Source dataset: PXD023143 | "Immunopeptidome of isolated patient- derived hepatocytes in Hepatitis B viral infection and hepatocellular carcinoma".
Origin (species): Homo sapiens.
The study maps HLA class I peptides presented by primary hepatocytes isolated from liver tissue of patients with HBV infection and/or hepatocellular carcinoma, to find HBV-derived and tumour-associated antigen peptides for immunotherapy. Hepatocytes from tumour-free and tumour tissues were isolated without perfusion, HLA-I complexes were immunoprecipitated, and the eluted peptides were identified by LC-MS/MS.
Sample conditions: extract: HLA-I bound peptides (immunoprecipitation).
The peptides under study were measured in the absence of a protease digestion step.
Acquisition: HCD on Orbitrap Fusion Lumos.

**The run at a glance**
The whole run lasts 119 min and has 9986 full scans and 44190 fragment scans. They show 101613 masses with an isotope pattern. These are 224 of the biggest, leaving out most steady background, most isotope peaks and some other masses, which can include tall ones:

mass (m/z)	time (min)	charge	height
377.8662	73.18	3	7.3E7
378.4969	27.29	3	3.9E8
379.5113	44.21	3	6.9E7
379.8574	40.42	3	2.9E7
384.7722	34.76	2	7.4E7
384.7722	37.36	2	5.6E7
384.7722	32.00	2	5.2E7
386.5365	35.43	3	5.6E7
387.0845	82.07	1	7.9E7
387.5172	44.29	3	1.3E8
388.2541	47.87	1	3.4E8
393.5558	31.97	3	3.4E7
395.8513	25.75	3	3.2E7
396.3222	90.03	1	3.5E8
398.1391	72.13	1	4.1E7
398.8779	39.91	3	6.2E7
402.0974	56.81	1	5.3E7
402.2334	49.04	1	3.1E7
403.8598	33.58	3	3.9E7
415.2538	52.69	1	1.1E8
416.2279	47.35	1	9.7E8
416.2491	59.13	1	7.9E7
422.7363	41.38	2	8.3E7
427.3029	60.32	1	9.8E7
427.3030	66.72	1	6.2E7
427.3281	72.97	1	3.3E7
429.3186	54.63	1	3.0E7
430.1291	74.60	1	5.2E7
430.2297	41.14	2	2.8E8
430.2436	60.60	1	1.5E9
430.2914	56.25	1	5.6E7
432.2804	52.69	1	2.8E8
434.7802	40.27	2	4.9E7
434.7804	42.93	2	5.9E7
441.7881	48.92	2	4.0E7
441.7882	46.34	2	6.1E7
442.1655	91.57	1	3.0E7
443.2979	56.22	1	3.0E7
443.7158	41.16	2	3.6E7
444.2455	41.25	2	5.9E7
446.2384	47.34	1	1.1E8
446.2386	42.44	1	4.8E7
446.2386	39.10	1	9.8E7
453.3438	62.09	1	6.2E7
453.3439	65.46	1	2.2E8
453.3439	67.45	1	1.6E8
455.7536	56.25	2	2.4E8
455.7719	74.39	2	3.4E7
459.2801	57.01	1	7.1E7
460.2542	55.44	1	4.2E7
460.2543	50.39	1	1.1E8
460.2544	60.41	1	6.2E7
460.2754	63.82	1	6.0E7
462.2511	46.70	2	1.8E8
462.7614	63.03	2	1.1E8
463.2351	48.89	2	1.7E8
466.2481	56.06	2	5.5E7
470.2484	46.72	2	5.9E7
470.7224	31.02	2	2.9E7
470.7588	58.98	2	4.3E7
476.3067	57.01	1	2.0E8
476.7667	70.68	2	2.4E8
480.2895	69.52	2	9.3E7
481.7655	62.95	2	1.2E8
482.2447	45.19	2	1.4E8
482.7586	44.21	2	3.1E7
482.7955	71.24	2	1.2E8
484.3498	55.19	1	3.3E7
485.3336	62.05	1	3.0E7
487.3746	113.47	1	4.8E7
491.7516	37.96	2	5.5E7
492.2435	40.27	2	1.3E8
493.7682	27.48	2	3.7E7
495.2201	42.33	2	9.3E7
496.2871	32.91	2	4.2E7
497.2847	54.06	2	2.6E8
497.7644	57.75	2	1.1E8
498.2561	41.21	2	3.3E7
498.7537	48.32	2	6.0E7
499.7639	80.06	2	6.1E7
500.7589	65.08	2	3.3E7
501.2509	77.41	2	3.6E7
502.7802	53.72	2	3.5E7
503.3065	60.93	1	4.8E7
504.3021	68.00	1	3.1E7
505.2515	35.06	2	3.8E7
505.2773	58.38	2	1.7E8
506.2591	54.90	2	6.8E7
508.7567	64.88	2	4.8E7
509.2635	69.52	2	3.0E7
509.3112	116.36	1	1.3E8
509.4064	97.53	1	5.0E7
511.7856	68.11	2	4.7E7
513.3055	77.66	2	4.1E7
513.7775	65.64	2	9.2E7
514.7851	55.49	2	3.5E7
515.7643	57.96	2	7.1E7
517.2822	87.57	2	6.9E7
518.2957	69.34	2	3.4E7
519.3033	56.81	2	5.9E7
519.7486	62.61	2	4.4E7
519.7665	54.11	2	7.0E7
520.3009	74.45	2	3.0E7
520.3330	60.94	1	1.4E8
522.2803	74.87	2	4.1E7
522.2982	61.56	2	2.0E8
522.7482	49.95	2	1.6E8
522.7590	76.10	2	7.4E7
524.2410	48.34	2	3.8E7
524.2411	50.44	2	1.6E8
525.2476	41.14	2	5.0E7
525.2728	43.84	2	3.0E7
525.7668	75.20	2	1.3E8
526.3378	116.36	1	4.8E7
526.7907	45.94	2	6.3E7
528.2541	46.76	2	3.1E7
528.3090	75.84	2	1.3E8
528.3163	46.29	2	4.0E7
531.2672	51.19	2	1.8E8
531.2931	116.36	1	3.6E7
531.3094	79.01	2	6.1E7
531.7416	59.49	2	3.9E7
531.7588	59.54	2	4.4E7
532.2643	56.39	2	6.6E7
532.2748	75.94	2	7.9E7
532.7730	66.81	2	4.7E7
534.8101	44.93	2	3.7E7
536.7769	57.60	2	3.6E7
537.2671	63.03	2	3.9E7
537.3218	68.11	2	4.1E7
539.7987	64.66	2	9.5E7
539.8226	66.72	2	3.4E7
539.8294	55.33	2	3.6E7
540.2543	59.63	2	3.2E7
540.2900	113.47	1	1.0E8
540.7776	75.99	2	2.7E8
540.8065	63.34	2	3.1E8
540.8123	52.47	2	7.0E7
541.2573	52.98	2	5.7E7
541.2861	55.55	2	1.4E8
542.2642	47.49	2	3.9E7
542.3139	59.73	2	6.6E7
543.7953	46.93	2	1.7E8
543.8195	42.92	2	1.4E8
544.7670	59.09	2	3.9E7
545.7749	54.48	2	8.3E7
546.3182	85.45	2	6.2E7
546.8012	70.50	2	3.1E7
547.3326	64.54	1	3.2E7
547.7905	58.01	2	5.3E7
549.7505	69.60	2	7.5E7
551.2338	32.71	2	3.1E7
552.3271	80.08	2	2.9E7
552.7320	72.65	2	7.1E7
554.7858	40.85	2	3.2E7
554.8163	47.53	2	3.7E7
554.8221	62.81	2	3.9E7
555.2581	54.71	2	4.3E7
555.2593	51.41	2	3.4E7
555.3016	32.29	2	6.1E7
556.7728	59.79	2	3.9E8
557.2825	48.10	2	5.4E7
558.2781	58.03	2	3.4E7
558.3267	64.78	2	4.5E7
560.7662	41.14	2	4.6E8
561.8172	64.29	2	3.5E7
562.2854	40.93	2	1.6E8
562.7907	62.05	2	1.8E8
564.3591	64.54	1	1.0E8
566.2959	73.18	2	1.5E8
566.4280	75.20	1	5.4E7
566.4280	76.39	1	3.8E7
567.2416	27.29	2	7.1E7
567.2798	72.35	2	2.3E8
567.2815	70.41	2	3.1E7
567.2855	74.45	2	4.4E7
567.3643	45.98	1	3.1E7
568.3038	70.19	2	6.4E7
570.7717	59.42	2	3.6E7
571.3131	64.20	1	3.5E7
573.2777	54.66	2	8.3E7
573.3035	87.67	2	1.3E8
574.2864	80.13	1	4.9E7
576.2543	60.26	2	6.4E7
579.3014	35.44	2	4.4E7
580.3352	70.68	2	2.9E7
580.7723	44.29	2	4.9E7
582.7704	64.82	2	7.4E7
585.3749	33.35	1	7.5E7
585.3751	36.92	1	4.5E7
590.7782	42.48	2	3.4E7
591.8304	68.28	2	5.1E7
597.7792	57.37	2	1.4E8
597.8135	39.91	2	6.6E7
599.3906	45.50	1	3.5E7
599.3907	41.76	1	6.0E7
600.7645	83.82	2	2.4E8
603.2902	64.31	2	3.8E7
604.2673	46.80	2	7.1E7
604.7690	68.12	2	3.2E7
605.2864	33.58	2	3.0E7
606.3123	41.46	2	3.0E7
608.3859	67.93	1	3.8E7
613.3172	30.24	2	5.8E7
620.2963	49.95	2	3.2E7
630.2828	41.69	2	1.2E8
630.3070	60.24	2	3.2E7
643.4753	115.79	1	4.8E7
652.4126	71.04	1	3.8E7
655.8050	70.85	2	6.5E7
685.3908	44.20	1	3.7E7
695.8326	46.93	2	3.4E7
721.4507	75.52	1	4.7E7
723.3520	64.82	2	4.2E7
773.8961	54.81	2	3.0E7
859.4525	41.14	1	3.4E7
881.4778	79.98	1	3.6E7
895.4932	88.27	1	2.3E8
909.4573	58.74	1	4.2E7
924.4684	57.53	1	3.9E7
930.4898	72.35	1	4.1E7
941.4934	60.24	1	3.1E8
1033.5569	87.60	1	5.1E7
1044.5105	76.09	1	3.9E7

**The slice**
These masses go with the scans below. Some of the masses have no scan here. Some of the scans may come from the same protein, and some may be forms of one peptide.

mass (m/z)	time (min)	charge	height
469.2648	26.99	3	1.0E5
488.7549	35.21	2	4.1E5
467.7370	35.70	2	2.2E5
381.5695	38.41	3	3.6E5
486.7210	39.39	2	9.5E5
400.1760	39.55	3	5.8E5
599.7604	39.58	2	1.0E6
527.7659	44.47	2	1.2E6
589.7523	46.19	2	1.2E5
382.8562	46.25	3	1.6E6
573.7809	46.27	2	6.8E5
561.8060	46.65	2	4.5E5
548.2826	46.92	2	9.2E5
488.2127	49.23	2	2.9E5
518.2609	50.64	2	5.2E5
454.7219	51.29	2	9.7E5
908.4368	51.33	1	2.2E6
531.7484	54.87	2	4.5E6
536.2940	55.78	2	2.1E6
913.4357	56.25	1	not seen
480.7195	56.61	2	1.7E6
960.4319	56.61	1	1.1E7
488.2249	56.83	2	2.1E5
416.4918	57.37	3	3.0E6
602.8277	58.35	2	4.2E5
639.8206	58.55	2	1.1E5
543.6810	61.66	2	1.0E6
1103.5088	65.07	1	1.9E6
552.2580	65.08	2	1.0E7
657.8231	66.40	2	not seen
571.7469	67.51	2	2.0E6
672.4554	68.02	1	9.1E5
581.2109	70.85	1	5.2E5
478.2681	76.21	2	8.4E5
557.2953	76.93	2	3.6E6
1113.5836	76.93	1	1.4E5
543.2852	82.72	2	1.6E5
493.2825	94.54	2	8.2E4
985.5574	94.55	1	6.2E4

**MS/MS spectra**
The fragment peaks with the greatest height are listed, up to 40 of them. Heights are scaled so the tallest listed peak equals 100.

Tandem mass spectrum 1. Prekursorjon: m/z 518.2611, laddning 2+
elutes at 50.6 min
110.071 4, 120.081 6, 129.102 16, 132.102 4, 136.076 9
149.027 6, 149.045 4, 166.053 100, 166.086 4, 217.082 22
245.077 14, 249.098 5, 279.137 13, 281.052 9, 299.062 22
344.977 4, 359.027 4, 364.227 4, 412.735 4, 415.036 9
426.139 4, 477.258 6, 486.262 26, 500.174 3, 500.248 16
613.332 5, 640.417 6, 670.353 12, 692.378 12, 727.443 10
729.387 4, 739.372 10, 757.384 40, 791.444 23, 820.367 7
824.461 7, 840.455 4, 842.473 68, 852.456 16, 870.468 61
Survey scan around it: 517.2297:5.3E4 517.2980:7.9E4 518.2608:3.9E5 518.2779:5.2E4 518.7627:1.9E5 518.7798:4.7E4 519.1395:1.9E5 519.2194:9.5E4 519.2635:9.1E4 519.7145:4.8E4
Peak annotations:
- 166.053: y1 +M(ox)
- 279.137: y2 +I
- 692.378: y6
- 791.444: y7 +V
- 245.077: b2 +DE
- 500.248: b4 +VR
- 613.332: b5 +L
- 670.353: b6 +G
- 757.384: b7 +S
- 870.468: b8 +I
- 727.443: y7-CH4SO
- 739.372: b7-H2O
- 852.456: b8-H2O
- 217.082: a2
- 729.387: a7
- 842.473: a8
- 486.262: p-CH4SO 2+
Match: DEVRLGSIM(ox)
Est. probability: 0.99

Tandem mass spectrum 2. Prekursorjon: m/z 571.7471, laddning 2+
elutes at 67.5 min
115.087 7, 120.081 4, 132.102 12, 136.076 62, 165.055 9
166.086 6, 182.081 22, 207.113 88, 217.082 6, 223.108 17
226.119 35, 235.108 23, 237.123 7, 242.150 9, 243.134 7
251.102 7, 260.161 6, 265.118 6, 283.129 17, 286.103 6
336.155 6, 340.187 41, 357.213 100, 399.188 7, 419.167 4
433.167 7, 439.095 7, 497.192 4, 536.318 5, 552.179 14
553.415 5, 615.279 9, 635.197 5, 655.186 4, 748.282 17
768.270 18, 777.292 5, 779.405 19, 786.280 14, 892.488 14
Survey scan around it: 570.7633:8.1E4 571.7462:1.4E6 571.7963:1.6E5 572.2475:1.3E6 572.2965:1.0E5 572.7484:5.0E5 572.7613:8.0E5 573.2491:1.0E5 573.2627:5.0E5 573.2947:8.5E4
Peak annotations:
- 132.102: y1 +I
- 260.161: y3 +AG
- 357.213: y4 +P
- 786.280: b7
- 242.150: y3-H2O
- 768.270: b7-H2O
- 226.119: internal PAG
- 136.076: imm Y
Match: LYTDSCCPAGI
Est. probability: 0.75

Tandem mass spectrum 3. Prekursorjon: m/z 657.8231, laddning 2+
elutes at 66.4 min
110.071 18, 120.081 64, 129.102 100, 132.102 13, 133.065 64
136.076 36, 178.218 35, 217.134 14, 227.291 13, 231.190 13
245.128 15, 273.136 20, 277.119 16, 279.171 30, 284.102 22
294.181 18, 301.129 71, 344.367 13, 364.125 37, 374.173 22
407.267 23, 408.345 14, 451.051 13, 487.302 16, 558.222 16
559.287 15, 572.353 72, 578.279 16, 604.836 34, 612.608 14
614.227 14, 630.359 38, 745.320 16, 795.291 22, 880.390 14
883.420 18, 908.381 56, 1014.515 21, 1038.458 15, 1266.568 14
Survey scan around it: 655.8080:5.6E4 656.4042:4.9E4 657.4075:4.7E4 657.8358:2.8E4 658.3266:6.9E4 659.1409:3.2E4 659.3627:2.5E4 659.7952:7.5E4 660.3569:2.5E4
Peak annotations:
- 132.102: y1 +L
- 279.171: y2 +F
- 407.267: y3 +K
- 1014.515: y8
- 301.129: b2 +YH
- 795.291: b6
- 908.381: b7 +I
- 614.227: b5-H2O
- 273.136: a2
- 880.390: a7
- 110.071: imm H
- 120.081: imm F
- 136.076: imm Y
Match: YHSDEYIKFL
Est. probability: 0.99

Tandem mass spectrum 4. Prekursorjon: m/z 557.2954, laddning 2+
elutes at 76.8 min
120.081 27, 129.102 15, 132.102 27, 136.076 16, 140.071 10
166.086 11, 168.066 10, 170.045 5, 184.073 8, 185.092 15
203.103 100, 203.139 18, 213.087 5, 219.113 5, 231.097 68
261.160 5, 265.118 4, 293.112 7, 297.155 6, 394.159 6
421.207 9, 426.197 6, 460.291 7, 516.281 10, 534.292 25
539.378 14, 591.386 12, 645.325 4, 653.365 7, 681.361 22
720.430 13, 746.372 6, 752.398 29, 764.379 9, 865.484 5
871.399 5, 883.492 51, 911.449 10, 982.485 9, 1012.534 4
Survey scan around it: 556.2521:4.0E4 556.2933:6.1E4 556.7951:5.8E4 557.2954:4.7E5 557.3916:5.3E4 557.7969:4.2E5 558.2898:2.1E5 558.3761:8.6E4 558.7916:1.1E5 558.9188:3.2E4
Peak annotations:
- 132.102: y1 +L
- 203.139: y2 +A
- 591.386: y5 +KLF
- 720.430: y6 +E
- 883.492: y7 +Y
- 1012.534: y8 +E
- 231.097: b2 +TE
- 394.159: b3 +Y
- 764.379: b6 +EKL
- 911.449: b7 +F
- 982.485: b8 +A
- 865.484: y7-H2O
- 213.087: b2-H2O
- 746.372: b6-H2O
- 203.103: a2
- 219.113: internal FA
- 261.160: internal LF
- 265.118: internal EY-CO
- 293.112: internal EY
- 421.207: internal YEK
- 460.291: internal KLFA
- 534.292: internal YEKL
- 120.081: imm F
- 136.076: imm Y
Match: TEYEKLFAL
Est. probability: 0.99

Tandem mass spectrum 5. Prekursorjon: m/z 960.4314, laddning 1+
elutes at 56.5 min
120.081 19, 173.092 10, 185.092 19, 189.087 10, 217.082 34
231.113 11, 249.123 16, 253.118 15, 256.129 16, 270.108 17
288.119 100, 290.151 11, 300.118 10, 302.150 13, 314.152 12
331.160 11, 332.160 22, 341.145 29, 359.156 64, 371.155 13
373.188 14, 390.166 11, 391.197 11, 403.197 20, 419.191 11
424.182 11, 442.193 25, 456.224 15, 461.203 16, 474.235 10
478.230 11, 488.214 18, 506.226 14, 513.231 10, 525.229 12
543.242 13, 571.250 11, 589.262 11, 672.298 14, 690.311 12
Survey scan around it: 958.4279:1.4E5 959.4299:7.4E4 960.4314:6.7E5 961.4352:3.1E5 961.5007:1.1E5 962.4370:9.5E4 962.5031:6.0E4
Peak annotations:
- 253.118: y2 +AY
- 217.082: b2 +SE
- 288.119: b3 +A
- 359.156: b4 +A
- 506.226: b5 +F
- 341.145: b4-H2O
- 488.214: b5-H2O
- 589.262: b6-H2O
- 690.311: b7-H2O
- 189.087: a2
- 331.160: a4
- 478.230: a5
- 173.092: internal TA
- 231.113: internal FT-H2O
- 249.123: internal FT
- 290.151: internal AAF
- 391.197: internal AAFT
- 419.191: internal EAAF
- 120.081: imm F
Match: SEAAFTTAY
Est. probability: 0.99

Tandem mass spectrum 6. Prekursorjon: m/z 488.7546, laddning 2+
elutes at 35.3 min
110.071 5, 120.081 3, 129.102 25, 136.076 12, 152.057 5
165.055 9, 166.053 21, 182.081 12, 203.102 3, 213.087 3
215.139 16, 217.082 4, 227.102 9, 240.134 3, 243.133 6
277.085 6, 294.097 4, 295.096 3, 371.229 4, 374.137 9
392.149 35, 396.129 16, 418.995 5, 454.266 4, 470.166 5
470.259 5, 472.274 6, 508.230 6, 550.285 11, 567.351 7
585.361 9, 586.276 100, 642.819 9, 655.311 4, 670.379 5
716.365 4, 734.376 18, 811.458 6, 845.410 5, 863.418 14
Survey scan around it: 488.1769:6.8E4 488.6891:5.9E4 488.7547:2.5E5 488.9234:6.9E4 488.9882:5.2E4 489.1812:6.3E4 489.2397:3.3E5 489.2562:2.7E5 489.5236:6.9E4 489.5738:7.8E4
Peak annotations:
- 166.053: y1 +M(ox)
- 295.096: y2 +E
- 392.149: y3 +P
- 734.376: y6 +KTL
- 863.418: y7 +E
- 243.133: b2 +LE
- 371.229: b3 +K
- 472.274: b4 +T
- 585.361: b5 +L
- 811.458: b7 +PE
- 277.085: y2-H2O
- 374.137: y3-H2O
- 670.379: y6-CH4SO
- 716.365: y6-H2O
- 845.410: y7-H2O
- 454.266: b4-H2O
- 567.351: b5-H2O
- 215.139: a2
Match: LEKTLPEM(ox)
Est. probability: 0.99

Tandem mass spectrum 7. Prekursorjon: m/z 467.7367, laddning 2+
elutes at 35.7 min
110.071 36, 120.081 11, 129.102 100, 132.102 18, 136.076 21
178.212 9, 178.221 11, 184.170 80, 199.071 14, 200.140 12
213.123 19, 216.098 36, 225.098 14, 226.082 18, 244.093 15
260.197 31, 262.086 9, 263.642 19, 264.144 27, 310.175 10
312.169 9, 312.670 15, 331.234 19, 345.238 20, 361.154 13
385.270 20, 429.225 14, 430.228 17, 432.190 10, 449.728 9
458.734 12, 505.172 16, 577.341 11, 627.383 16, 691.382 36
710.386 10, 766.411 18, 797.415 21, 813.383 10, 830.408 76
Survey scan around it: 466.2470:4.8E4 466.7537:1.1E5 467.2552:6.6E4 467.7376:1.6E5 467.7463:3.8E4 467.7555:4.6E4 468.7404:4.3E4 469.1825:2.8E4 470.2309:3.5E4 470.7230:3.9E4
Peak annotations:
- 132.102: y1 +L
- 260.197: y2 +K
- 331.234: y3 +A
- 577.341: y5 +M(ox)V
- 691.382: y6 +N
- 244.093: b2 +NE
- 505.172: b4 +NM(ox)
- 627.383: y6-CH4SO
- 226.082: b2-H2O
- 216.098: a2
- 458.734: p-H2O 2+
- 361.154: internal NM(ox)V
- 432.190: internal NM(ox)VA
Match: NENM(ox)VAKL
Est. probability: 0.99

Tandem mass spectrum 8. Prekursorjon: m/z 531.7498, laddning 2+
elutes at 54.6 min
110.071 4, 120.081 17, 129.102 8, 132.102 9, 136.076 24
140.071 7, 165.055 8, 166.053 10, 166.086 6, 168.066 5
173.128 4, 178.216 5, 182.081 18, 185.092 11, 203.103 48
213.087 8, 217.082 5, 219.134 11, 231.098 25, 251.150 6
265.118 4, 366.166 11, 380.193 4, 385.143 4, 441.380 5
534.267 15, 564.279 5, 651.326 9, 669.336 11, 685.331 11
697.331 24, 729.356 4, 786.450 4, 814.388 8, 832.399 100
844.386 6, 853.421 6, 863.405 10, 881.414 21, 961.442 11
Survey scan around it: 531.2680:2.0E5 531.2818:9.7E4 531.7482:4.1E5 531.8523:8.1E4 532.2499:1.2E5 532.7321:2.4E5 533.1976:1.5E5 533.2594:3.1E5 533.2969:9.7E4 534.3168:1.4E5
Peak annotations:
- 182.081: y1 +Y
- 366.166: y3 +PS
- 685.331: y5 +RY
- 832.399: y6 +F
- 961.442: y7 +E
- 231.098: b2 +TE
- 534.267: b4 +FR
- 697.331: b5 +Y
- 881.414: b7 +PS
- 814.388: y6-H2O
- 213.087: b2-H2O
- 863.405: b7-H2O
- 203.103: a2
- 669.336: a5
- 853.421: a7
- 185.092: internal PS
- 120.081: imm F
- 136.076: imm Y
Match: TEFRYPSY
Est. probability: 0.99

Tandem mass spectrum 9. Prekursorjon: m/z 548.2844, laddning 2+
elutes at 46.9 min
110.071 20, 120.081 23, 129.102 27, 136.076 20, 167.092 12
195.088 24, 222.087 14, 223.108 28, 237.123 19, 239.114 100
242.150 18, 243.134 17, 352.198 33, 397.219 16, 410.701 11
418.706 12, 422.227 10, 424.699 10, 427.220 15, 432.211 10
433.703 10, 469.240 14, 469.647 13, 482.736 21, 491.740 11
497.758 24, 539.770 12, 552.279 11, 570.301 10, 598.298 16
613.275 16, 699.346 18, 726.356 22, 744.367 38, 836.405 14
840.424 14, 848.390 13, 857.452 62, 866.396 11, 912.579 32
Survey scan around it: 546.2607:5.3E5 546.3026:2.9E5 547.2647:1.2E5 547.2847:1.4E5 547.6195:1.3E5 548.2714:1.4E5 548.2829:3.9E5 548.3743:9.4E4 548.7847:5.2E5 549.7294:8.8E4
Peak annotations:
- 397.219: y3 +HQI
- 744.367: y6 +AEF
- 857.452: y7 +L
- 497.758: y8 2+ +H
- 239.114: b2 +TH
- 352.198: b3 +L
- 552.279: b5 +AE
- 699.346: b6 +F
- 836.405: b7 +H
- 418.706: b7 2+
- 482.736: b8 2+ +Q
- 242.150: y2-H2O
- 243.134: y2-NH3
- 726.356: y6-H2O
- 840.424: y7-NH3
- 539.770: p-NH3 2+
- 110.071: imm H
- 120.081: imm F
Match: THLAEFHQI
Est. probability: 0.99

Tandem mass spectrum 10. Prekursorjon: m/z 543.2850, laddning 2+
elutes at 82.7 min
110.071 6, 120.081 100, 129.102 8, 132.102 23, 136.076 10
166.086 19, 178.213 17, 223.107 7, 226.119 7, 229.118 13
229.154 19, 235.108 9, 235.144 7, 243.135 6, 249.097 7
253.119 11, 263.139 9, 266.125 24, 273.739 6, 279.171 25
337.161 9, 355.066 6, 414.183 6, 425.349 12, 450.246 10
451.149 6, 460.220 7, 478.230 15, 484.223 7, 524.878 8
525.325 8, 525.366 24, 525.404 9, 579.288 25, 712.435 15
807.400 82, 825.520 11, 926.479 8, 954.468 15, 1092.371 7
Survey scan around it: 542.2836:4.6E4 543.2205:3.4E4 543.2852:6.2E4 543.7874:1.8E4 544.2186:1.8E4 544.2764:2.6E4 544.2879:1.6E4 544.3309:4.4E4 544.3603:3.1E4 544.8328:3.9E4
Peak annotations:
- 132.102: y1 +L
- 279.171: y2 +F
- 266.125: b2 +HQ
- 337.161: b3 +A
- 450.246: b4 +L
- 579.288: b5 +E
- 807.400: b7 +LD
- 954.468: b8 +F
- 249.097: b2-NH3
- 926.479: a8
- 229.118: internal LD
- 243.135: internal LE
- 110.071: imm H
- 120.081: imm F
Match: HQALELDFL
Est. probability: 0.99

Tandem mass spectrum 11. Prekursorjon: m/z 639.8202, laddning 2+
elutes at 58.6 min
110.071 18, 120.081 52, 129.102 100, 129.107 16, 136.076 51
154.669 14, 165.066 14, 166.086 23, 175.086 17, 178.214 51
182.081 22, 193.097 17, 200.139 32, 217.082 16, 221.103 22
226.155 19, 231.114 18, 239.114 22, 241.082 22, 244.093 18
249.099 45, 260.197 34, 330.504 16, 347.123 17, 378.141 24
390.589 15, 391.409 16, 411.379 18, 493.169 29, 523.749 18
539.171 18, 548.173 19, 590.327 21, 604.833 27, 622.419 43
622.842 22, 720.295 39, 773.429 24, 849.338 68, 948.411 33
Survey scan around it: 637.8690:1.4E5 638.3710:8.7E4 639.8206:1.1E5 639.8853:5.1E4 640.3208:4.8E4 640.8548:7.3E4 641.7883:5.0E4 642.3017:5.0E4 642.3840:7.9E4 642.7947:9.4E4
Peak annotations:
- 260.197: y2 +KL
- 249.099: b2 +(pyro)-QH
- 378.141: b3 +E
- 493.169: b4 +D
- 720.295: b6 +LN
- 849.338: b7 +E
- 948.411: b8 +V
- 221.103: a2
- 110.071: imm H
Match: (pyro)-QHEDLNEVAKL
Est. probability: 0.99

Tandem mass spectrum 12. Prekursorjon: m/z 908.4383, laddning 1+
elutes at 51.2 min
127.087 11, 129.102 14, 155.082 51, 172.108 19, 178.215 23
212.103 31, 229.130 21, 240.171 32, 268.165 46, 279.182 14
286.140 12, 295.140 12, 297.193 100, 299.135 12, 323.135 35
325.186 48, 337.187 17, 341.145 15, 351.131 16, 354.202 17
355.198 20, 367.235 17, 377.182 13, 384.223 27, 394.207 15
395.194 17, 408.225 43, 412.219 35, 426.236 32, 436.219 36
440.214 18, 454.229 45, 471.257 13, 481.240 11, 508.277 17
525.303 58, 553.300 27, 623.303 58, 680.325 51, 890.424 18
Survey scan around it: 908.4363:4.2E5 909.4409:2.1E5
Peak annotations:
- 623.303: y6
- 680.325: y7 +G
- 286.140: b3 +VEG
- 440.214: b5 +PG
- 553.300: b6 +I
- 412.219: a5
- 525.303: a6
- 890.424: p-H2O
Match: VEGPGISSY
Est. probability: 0.99

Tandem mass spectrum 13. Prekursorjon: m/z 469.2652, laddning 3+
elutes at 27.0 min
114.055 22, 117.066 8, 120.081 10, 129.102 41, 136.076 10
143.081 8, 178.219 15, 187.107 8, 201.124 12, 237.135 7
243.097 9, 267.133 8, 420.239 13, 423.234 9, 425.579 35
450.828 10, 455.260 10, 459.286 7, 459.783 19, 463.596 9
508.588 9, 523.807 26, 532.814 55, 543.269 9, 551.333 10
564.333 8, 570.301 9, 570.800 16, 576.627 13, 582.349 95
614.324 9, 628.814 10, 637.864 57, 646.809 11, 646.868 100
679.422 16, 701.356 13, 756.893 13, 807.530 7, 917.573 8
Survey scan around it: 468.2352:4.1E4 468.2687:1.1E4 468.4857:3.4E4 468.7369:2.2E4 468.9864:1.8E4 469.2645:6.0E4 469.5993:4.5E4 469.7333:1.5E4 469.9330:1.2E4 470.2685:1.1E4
Peak annotations:
- 267.133: y2 +TF
- 423.234: y3 +R
- 551.333: y4 +K
- 679.422: y5 +K
- 532.814: y8 2+ +EQK
- 582.349: y9 2+ +V
- 646.868: y10 2+ +E
- 114.055: b1 +(ac)-A
- 243.097: b2 +E
- 917.573: y7-H2O
- 459.286: y7-H2O 2+
- 459.783: y7-NH3 2+
- 523.807: y8-H2O 2+
- 637.864: y10-H2O 2+
- 120.081: imm F
Match: (ac)-AEVEQKKKRTF
Est. probability: 0.99

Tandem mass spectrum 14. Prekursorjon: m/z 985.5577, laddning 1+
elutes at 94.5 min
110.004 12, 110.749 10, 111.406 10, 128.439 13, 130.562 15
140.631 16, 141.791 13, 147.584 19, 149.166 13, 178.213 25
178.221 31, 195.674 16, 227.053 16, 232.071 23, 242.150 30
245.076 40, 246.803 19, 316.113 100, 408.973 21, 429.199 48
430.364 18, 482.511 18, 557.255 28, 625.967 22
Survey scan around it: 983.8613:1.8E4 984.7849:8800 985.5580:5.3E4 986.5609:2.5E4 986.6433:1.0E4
Peak annotations:
- 245.076: b2 +DE
- 316.113: b3 +A
- 429.199: b4 +L
- 557.255: b5 +Q
Match: DEALQILAL
Est. probability: 0.95

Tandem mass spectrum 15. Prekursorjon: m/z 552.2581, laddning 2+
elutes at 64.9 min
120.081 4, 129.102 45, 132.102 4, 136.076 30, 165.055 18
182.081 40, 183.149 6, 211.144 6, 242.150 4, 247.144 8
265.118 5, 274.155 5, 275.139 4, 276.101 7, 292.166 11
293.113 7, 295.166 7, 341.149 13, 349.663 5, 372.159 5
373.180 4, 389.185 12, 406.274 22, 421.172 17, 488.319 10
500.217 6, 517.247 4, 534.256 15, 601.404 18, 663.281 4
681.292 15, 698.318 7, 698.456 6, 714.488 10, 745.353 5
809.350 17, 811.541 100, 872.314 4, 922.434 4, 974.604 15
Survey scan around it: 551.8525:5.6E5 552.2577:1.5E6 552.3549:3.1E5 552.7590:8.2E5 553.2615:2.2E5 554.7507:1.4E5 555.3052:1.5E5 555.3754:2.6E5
Peak annotations:
- 182.081: y1 +Y
- 295.166: y2 +L
- 293.113: b2 +YE
- 421.172: b3 +Q
- 534.256: b4 +L
- 681.292: b5 +M(ox)
- 809.350: b6 +Q
- 922.434: b7 +L
- 663.281: b5-H2O
- 745.353: b6-CH4SO
- 265.118: a2
- 389.185: internal QLM(ox)
- 517.247: internal QLM(ox)Q
- 136.076: imm Y
Match: YEQLM(ox)QLY
Est. probability: 0.99
Probable second peptide in the scan: KYPLLISRI/2 at m/z 551.85, with y1 132.102, b2 292.166, y4 488.319, y5 601.404, y6 714.488, y7 811.541, y8 974.604

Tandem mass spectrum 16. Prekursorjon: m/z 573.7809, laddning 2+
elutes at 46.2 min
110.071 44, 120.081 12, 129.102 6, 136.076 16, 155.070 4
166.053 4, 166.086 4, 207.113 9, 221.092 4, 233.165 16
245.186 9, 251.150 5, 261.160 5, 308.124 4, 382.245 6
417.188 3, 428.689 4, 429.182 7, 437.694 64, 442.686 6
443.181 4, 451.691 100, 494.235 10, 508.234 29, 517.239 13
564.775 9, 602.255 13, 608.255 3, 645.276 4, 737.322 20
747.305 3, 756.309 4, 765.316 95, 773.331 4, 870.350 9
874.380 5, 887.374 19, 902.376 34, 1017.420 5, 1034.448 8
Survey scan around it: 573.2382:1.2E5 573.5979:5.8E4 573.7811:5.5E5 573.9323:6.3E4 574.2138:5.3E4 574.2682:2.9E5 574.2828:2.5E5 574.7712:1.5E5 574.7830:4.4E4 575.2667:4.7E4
Peak annotations:
- 245.186: y2 +LL
- 382.245: y3 +H
- 602.255: b5
- 765.316: b6 +Y
- 902.376: b7 +H
- 451.691: b7 2+
- 508.234: b8 2+ +L
- 747.305: b6-H2O
- 442.686: b7-H2O 2+
- 443.181: b7-NH3 2+
- 737.322: a6
- 874.380: a7
- 564.775: p-H2O 2+
- 251.150: internal HL
- 110.071: imm H
- 136.076: imm Y
Match: ERDSNYHLL
Est. probability: 0.99

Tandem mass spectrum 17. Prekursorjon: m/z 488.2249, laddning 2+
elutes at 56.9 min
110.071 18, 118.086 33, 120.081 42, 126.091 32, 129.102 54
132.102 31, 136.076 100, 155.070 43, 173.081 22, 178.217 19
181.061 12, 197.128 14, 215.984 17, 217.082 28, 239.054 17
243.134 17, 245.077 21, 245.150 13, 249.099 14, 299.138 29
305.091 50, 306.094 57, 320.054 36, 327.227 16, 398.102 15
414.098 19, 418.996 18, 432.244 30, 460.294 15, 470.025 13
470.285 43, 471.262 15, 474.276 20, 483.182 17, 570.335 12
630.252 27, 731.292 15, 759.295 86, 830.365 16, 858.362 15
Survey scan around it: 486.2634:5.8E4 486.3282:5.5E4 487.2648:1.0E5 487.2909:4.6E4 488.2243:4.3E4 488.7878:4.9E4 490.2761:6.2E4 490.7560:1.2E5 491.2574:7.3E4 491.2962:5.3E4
Peak annotations:
- 118.086: y1 +V
- 245.077: b2 +DE
- 483.182: b4 +TH
- 630.252: b5 +F
- 759.295: b6 +E
- 858.362: b7 +V
- 217.082: a2
- 830.365: a7
- 110.071: imm H
- 120.081: imm F
Match: DETHFEVV
Est. probability: 0.80

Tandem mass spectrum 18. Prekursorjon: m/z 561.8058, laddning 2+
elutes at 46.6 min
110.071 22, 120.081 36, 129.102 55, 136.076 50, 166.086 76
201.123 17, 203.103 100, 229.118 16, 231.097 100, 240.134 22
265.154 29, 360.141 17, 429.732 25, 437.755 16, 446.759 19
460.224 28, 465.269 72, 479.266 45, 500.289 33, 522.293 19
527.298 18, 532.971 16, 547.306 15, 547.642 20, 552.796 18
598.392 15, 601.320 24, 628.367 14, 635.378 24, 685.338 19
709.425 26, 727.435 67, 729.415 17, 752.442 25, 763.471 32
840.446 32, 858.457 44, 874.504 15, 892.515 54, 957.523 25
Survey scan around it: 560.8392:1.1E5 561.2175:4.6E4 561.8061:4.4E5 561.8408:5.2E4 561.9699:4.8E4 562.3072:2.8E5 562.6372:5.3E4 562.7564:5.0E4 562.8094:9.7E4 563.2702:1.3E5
Peak annotations:
- 166.086: y1 +F
- 265.154: y2 +V
- 522.293: y4 +KE
- 635.378: y5 +L
- 763.471: y6 +K
- 892.515: y7 +E
- 446.759: y7 2+
- 231.097: b2 +TE
- 360.141: b3 +E
- 601.320: b5 +KL
- 729.415: b6 +K
- 858.457: b7 +E
- 429.732: b7 2+
- 957.523: b8 +V
- 479.266: b8 2+
- 874.504: y7-H2O
- 437.755: y7-H2O 2+
- 840.446: b7-H2O
- 203.103: a2
- 552.796: p-H2O 2+
- 201.123: internal EV-CO
- 229.118: internal EV
- 120.081: imm F
Match: TEEKLKEVF
Est. probability: 0.99

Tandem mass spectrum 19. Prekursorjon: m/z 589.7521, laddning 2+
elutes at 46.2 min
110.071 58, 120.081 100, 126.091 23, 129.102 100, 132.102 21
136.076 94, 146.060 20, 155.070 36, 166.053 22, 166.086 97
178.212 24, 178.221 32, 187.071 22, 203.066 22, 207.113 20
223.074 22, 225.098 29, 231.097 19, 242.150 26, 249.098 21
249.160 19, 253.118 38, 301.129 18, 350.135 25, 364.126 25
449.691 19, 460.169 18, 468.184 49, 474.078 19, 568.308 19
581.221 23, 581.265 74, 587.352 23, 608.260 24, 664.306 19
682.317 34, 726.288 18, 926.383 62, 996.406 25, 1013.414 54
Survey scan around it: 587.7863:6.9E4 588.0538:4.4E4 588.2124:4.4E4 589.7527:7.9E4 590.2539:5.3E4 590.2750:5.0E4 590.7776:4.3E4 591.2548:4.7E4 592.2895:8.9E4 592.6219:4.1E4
Peak annotations:
- 166.086: y1 +F
- 253.118: y2 +S
- 225.098: b2 +SH
- 468.184: b4 +QD
- 581.265: b5 +I
- 682.317: b6 +T
- 926.383: b8 +ED
- 1013.414: b9 +S
- 350.135: y3-H2O
- 664.306: b6-H2O
- 203.066: internal DS
- 231.097: internal TE
- 110.071: imm H
- 120.081: imm F
Match: SHQDITEDSF
Est. probability: 0.99

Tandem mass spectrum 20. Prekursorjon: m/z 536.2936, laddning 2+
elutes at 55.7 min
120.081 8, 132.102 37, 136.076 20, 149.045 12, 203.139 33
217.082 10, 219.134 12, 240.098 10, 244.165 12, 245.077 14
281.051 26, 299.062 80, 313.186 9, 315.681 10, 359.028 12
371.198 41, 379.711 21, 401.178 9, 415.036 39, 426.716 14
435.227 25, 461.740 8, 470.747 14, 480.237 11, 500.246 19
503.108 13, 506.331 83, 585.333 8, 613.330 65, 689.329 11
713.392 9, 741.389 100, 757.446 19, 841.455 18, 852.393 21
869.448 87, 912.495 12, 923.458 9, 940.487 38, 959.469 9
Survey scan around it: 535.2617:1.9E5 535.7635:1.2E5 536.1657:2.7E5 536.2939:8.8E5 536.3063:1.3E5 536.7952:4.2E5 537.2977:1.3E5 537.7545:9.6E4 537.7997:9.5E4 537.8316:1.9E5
Peak annotations:
- 132.102: y1 +L
- 203.139: y2 +A
- 245.077: b2 +DE
- 401.178: b3 +R
- 500.246: b4 +V
- 613.330: b5 +L
- 741.389: b6 +Q
- 371.198: b6 2+
- 869.448: b7 +Q
- 435.227: b7 2+
- 940.487: b8 +A
- 470.747: b8 2+
- 313.186: y3-H2O
- 426.716: b7-NH3 2+
- 923.458: b8-NH3
- 461.740: b8-H2O 2+
- 217.082: a2
- 585.333: a5
- 713.392: a6
- 841.455: a7
- 912.495: a8
Match: DERVLQQAL
Est. probability: 0.99

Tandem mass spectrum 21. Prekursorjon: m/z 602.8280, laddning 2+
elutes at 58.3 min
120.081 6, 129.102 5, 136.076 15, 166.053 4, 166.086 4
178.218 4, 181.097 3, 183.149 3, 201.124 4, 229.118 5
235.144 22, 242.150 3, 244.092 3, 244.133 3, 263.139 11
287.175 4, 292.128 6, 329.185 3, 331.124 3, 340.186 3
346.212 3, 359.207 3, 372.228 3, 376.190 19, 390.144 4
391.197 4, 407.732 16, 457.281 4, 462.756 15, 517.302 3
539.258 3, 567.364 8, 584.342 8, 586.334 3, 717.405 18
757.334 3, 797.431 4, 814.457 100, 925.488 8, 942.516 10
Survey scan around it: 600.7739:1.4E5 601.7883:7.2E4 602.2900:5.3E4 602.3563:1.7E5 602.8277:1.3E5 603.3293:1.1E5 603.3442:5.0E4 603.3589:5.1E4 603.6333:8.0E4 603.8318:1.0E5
Peak annotations:
- 166.086: y1 +F
- 717.405: y6
- 359.207: y6 2+
- 814.457: y7 +P
- 407.732: y7 2+
- 942.516: y8 +Q
- 263.139: b2 +VY
- 391.197: b3 +Q
- 797.431: y7-NH3
- 925.488: y8-NH3
- 235.144: a2
- 292.128: internal YQ
- 120.081: imm F
- 136.076: imm Y
Match: VYQPPLRGQF
Est. probability: 0.90

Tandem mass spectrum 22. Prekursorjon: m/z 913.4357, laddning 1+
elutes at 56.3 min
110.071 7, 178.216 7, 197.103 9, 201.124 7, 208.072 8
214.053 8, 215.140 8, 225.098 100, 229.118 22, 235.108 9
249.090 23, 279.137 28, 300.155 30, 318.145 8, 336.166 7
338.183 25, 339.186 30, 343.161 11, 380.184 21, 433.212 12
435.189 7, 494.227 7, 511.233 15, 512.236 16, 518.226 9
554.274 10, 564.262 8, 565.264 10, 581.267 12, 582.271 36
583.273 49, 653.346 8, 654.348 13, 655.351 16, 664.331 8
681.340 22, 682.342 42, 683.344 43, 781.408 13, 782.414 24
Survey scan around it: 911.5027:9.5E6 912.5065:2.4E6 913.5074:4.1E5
Peak annotations:
- 279.137: y2 +M(ox)L
- 380.184: y3 +T
- 229.118: b2 +VE
- 300.155: b3 +A
- 215.140: y2-CH4SO
- 433.212: y4-H2O
- 201.124: a2
Match: VEAYATM(ox)L
Est. probability: 0.90

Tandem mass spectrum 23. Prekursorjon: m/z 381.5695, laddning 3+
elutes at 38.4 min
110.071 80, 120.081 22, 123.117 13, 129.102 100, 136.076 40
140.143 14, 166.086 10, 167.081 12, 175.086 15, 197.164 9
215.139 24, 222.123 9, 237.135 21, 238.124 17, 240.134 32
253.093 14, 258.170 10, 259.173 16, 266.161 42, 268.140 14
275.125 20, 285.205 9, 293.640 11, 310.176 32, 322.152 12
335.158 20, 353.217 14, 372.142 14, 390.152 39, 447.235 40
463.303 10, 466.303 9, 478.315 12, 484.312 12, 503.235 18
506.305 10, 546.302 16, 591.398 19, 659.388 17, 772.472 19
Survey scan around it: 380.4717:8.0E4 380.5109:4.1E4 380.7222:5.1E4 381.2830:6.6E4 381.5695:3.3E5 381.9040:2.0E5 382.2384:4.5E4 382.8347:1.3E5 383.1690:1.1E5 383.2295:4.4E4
Peak annotations:
- 310.176: y2 +KY
- 447.235: y3 +H
- 546.302: y4 +V
- 659.388: y5 +L
- 772.472: y6 +L
- 484.312: b4
- 506.305: y8-H2O 2+
- 353.217: b3-H2O
- 466.303: b4-H2O
- 215.139: a2
- 463.303: internal LLVH
- 478.315: internal LVHK
- 110.071: imm H
- 136.076: imm Y
Match: LEKLLVHKY
Est. probability: 0.99

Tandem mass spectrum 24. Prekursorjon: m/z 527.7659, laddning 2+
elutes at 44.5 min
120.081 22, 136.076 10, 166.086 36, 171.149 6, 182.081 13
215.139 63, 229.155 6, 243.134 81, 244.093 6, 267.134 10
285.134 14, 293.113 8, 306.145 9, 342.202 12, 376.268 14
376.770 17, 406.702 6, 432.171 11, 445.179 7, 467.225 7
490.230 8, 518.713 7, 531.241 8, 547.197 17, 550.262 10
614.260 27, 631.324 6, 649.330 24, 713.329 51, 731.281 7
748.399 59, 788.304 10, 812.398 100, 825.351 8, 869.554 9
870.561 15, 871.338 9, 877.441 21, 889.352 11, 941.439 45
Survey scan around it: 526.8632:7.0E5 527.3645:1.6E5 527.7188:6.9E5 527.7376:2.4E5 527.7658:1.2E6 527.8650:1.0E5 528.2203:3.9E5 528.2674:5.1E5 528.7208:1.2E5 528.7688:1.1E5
Peak annotations:
- 182.081: y1 +Y
- 467.225: y3 +RE
- 614.260: y4 +M(ox)
- 713.329: y5 +V
- 812.398: y6 +V
- 406.702: y6 2+
- 941.439: y7 +E
- 243.134: b2 +IE
- 342.202: b3 +V
- 293.113: y2-H2O
- 550.262: y4-CH4SO
- 649.330: y5-CH4SO
- 748.399: y6-CH4SO
- 877.441: y7-CH4SO
- 215.139: a2
- 136.076: imm Y
Match: IEVVM(ox)REY
Est. probability: 0.99

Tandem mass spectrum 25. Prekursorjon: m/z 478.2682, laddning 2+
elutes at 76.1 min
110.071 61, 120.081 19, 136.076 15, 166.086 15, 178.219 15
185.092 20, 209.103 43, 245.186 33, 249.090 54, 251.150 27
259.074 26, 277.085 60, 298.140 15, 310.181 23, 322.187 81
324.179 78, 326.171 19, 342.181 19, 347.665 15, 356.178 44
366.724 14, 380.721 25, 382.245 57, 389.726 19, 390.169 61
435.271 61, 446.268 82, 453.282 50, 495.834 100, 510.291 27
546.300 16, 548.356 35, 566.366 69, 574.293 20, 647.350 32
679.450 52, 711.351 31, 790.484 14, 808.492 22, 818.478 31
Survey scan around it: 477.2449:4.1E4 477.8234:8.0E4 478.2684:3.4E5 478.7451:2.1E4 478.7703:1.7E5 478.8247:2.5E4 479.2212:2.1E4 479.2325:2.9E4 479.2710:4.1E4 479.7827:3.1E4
Peak annotations:
- 245.186: y2 +LL
- 382.245: y3 +H
- 453.282: y4 +A
- 566.366: y5 +L
- 679.450: y6 +L
- 808.492: y7 +E
- 277.085: b2 +M(ox)E
- 390.169: b3 +L
- 574.293: b5 +LA
- 711.351: b6 +H
- 356.178: b6 2+
- 435.271: y4-H2O
- 790.484: y7-H2O
- 259.074: b2-H2O
- 326.171: b3-CH4SO
- 510.291: b5-CH4SO
- 647.350: b6-CH4SO
- 249.090: a2
- 546.300: a5
- 446.268: p-CH4SO 2+
- 209.103: internal AH
- 251.150: internal HL
- 322.187: internal LAH
- 110.071: imm H
Match: M(ox)ELLAHLL
Est. probability: 0.99

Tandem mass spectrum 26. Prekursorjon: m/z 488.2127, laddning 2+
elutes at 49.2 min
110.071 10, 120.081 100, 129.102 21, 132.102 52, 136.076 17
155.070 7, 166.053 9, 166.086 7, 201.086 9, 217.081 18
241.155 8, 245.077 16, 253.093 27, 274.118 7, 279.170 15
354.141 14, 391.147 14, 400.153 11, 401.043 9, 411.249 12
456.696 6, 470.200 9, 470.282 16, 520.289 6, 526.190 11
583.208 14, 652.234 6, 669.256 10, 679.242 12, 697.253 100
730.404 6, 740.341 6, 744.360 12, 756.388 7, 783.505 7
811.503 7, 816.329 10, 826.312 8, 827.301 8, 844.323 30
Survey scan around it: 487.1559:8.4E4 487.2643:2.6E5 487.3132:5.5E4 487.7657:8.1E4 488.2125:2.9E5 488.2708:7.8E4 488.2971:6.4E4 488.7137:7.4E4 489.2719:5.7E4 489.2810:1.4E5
Peak annotations:
- 132.102: y1 +I
- 279.170: y2 +F
- 253.093: b2 +DH
- 354.141: b3 +T
- 526.190: b5 +GD
- 583.208: b6 +G
- 697.253: b7 +N
- 844.323: b8 +F
- 679.242: b7-H2O
- 826.312: b8-H2O
- 827.301: b8-NH3
- 669.256: a7
- 816.329: a8
- 110.071: imm H
- 120.081: imm F
Match: DHTGDGNFI
Est. probability: 0.99

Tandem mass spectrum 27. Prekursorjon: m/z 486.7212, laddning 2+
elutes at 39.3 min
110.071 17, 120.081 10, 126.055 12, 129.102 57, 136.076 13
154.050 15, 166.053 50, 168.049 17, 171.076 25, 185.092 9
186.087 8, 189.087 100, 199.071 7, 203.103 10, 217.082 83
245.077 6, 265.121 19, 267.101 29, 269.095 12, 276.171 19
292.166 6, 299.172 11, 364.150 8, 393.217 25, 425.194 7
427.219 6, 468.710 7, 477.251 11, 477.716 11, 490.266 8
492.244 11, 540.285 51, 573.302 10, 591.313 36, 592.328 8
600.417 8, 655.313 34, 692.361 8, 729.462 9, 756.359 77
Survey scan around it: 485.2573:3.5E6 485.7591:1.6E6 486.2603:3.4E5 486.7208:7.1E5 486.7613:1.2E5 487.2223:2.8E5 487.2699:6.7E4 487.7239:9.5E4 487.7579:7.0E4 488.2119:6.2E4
Peak annotations:
- 166.053: y1 +M(ox)
- 265.121: y2 +V
- 393.217: y3 +K
- 540.285: y4 +F
- 655.313: y5 +D
- 756.359: y6 +T
- 217.082: b2 +SE
- 591.313: y5-CH4SO
- 692.361: y6-CH4SO
- 199.071: b2-H2O
- 189.087: a2
- 477.716: p-H2O 2+
- 276.171: internal FK
- 364.150: internal TDF
- 490.266: internal DFKV
- 492.244: internal TDFK
- 120.081: imm F
Match: SETDFKVM(ox)
Est. probability: 0.99

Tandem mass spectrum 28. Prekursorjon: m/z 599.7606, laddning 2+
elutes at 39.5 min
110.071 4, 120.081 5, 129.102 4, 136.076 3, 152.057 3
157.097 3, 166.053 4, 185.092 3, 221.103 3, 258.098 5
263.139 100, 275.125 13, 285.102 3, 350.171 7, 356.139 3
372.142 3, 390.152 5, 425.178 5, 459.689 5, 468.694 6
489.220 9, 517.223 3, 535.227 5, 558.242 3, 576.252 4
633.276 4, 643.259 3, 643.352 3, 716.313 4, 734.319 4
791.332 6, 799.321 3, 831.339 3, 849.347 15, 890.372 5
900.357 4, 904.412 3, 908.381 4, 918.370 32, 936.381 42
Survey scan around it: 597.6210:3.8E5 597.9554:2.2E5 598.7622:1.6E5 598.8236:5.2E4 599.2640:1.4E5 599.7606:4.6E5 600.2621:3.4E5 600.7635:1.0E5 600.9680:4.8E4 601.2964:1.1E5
Peak annotations:
- 263.139: y2 +PF
- 350.171: y3 +S
- 275.125: b2 +HH
- 390.152: b3 +D
- 489.220: b4 +V
- 576.252: b5 +S
- 633.276: b6 +G
- 734.319: b7 +T
- 849.347: b8 +D
- 425.178: b8 2+
- 936.381: b9 +S
- 468.694: b9 2+
- 517.223: b10 2+ +P
- 372.142: b3-H2O
- 558.242: b5-H2O
- 716.313: b7-H2O
- 831.339: b8-H2O
- 918.370: b9-H2O
- 459.689: b9-H2O 2+
- 908.381: a9
- 157.097: internal SP-CO
- 185.092: internal SP
- 110.071: imm H
- 120.081: imm F
Match: HHDVSGTDSPF
Est. probability: 0.99

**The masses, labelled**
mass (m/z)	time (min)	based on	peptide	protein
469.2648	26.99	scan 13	(ac)-AEVEQKKKRTF	RPS15
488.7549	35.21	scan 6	LEKTLPEM(ox)	ARHGAP17
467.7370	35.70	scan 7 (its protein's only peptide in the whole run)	NENM(ox)VAKL	TMF1 (rests on one peptide)
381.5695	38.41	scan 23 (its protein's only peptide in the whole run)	LEKLLVHKY	RGS3 (rests on one peptide)
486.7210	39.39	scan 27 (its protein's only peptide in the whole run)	SETDFKVM(ox)	WTAP (rests on one peptide)
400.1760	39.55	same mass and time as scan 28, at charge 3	HHDVSGTDSPF	UROC1
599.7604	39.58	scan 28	HHDVSGTDSPF	UROC1
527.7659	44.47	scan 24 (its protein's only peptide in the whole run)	IEVVM(ox)REY	MLXIPL (rests on one peptide)
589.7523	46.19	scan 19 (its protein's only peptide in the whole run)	SHQDITEDSF	NDUFAF3 (rests on one peptide)
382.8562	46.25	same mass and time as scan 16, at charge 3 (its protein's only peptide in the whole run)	ERDSNYHLL	GLUD1 (or a close relative) (rests on one peptide)
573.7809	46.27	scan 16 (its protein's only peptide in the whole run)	ERDSNYHLL	GLUD1 (or a close relative) (rests on one peptide)
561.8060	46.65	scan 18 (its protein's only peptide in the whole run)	TEEKLKEVF	RBM19 (rests on one peptide)
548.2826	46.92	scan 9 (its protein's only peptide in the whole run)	THLAEFHQI	FARSA (rests on one peptide)
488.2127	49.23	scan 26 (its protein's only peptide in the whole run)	DHTGDGNFI	NRP1 (rests on one peptide)
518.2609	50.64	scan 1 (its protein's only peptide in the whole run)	DEVRLGSIM(ox)	ADAMTS2 (rests on one peptide)
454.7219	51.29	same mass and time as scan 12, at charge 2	VEGPGISSY	ENTPD8
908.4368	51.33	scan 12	VEGPGISSY	ENTPD8
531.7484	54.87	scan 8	TEFRYPSY	UROC1
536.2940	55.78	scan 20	DERVLQQAL	UROC1
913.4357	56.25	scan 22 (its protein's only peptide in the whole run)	VEAYATM(ox)L	PGM1 (rests on one peptide)
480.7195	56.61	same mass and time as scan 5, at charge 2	SEAAFTTAY	SLC22A7
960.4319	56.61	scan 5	SEAAFTTAY	SLC22A7
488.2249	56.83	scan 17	DETHFEVV (uncertain)	VWF, if the peptide is right
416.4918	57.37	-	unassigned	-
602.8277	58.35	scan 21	VYQPPLRGQF	ENTPD8
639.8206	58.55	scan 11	(pyro)-QHEDLNEVAKL	AIFM1
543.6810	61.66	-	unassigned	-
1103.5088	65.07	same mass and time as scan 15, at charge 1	YEQLM(ox)QLY	RPS15
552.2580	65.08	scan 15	YEQLM(ox)QLY	RPS15
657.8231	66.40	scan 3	YHSDEYIKFL	HDAC2
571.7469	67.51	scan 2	LYTDSCCPAGI (uncertain)	RHOBTB3, if the peptide is right
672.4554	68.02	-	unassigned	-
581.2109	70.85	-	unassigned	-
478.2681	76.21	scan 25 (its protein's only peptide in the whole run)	M(ox)ELLAHLL	GSTK1 (rests on one peptide)
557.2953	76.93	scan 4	TEYEKLFAL	UROC1
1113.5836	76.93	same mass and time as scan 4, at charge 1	TEYEKLFAL	UROC1
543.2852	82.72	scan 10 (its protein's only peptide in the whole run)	HQALELDFL	EYA3 (rests on one peptide)
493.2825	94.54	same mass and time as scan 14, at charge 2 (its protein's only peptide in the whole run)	DEALQILAL	ADNP2 (rests on one peptide)
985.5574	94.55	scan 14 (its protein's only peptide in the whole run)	DEALQILAL	ADNP2 (rests on one peptide)

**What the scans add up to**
- Scans 4, 8, 20 and 28: 4 peptides of Urocanate hydratase (UROC1, Q96N76). These scans cover residues 189-197, 426-433, 545-555 and 666-674 of its 676 residues.
- Scans 12 and 21: 2 peptides of Ectonucleoside triphosphate diphosphohydrolase 8 (ENTPD8, Q5MY95). These scans cover residues 80-88 and 340-349 of its 495 residues.
- Scans 13 and 15: 2 peptides of Small ribosomal subunit protein uS19 (RPS15, P62841). These scans cover residues 2-12 and 30-37 of its 145 residues.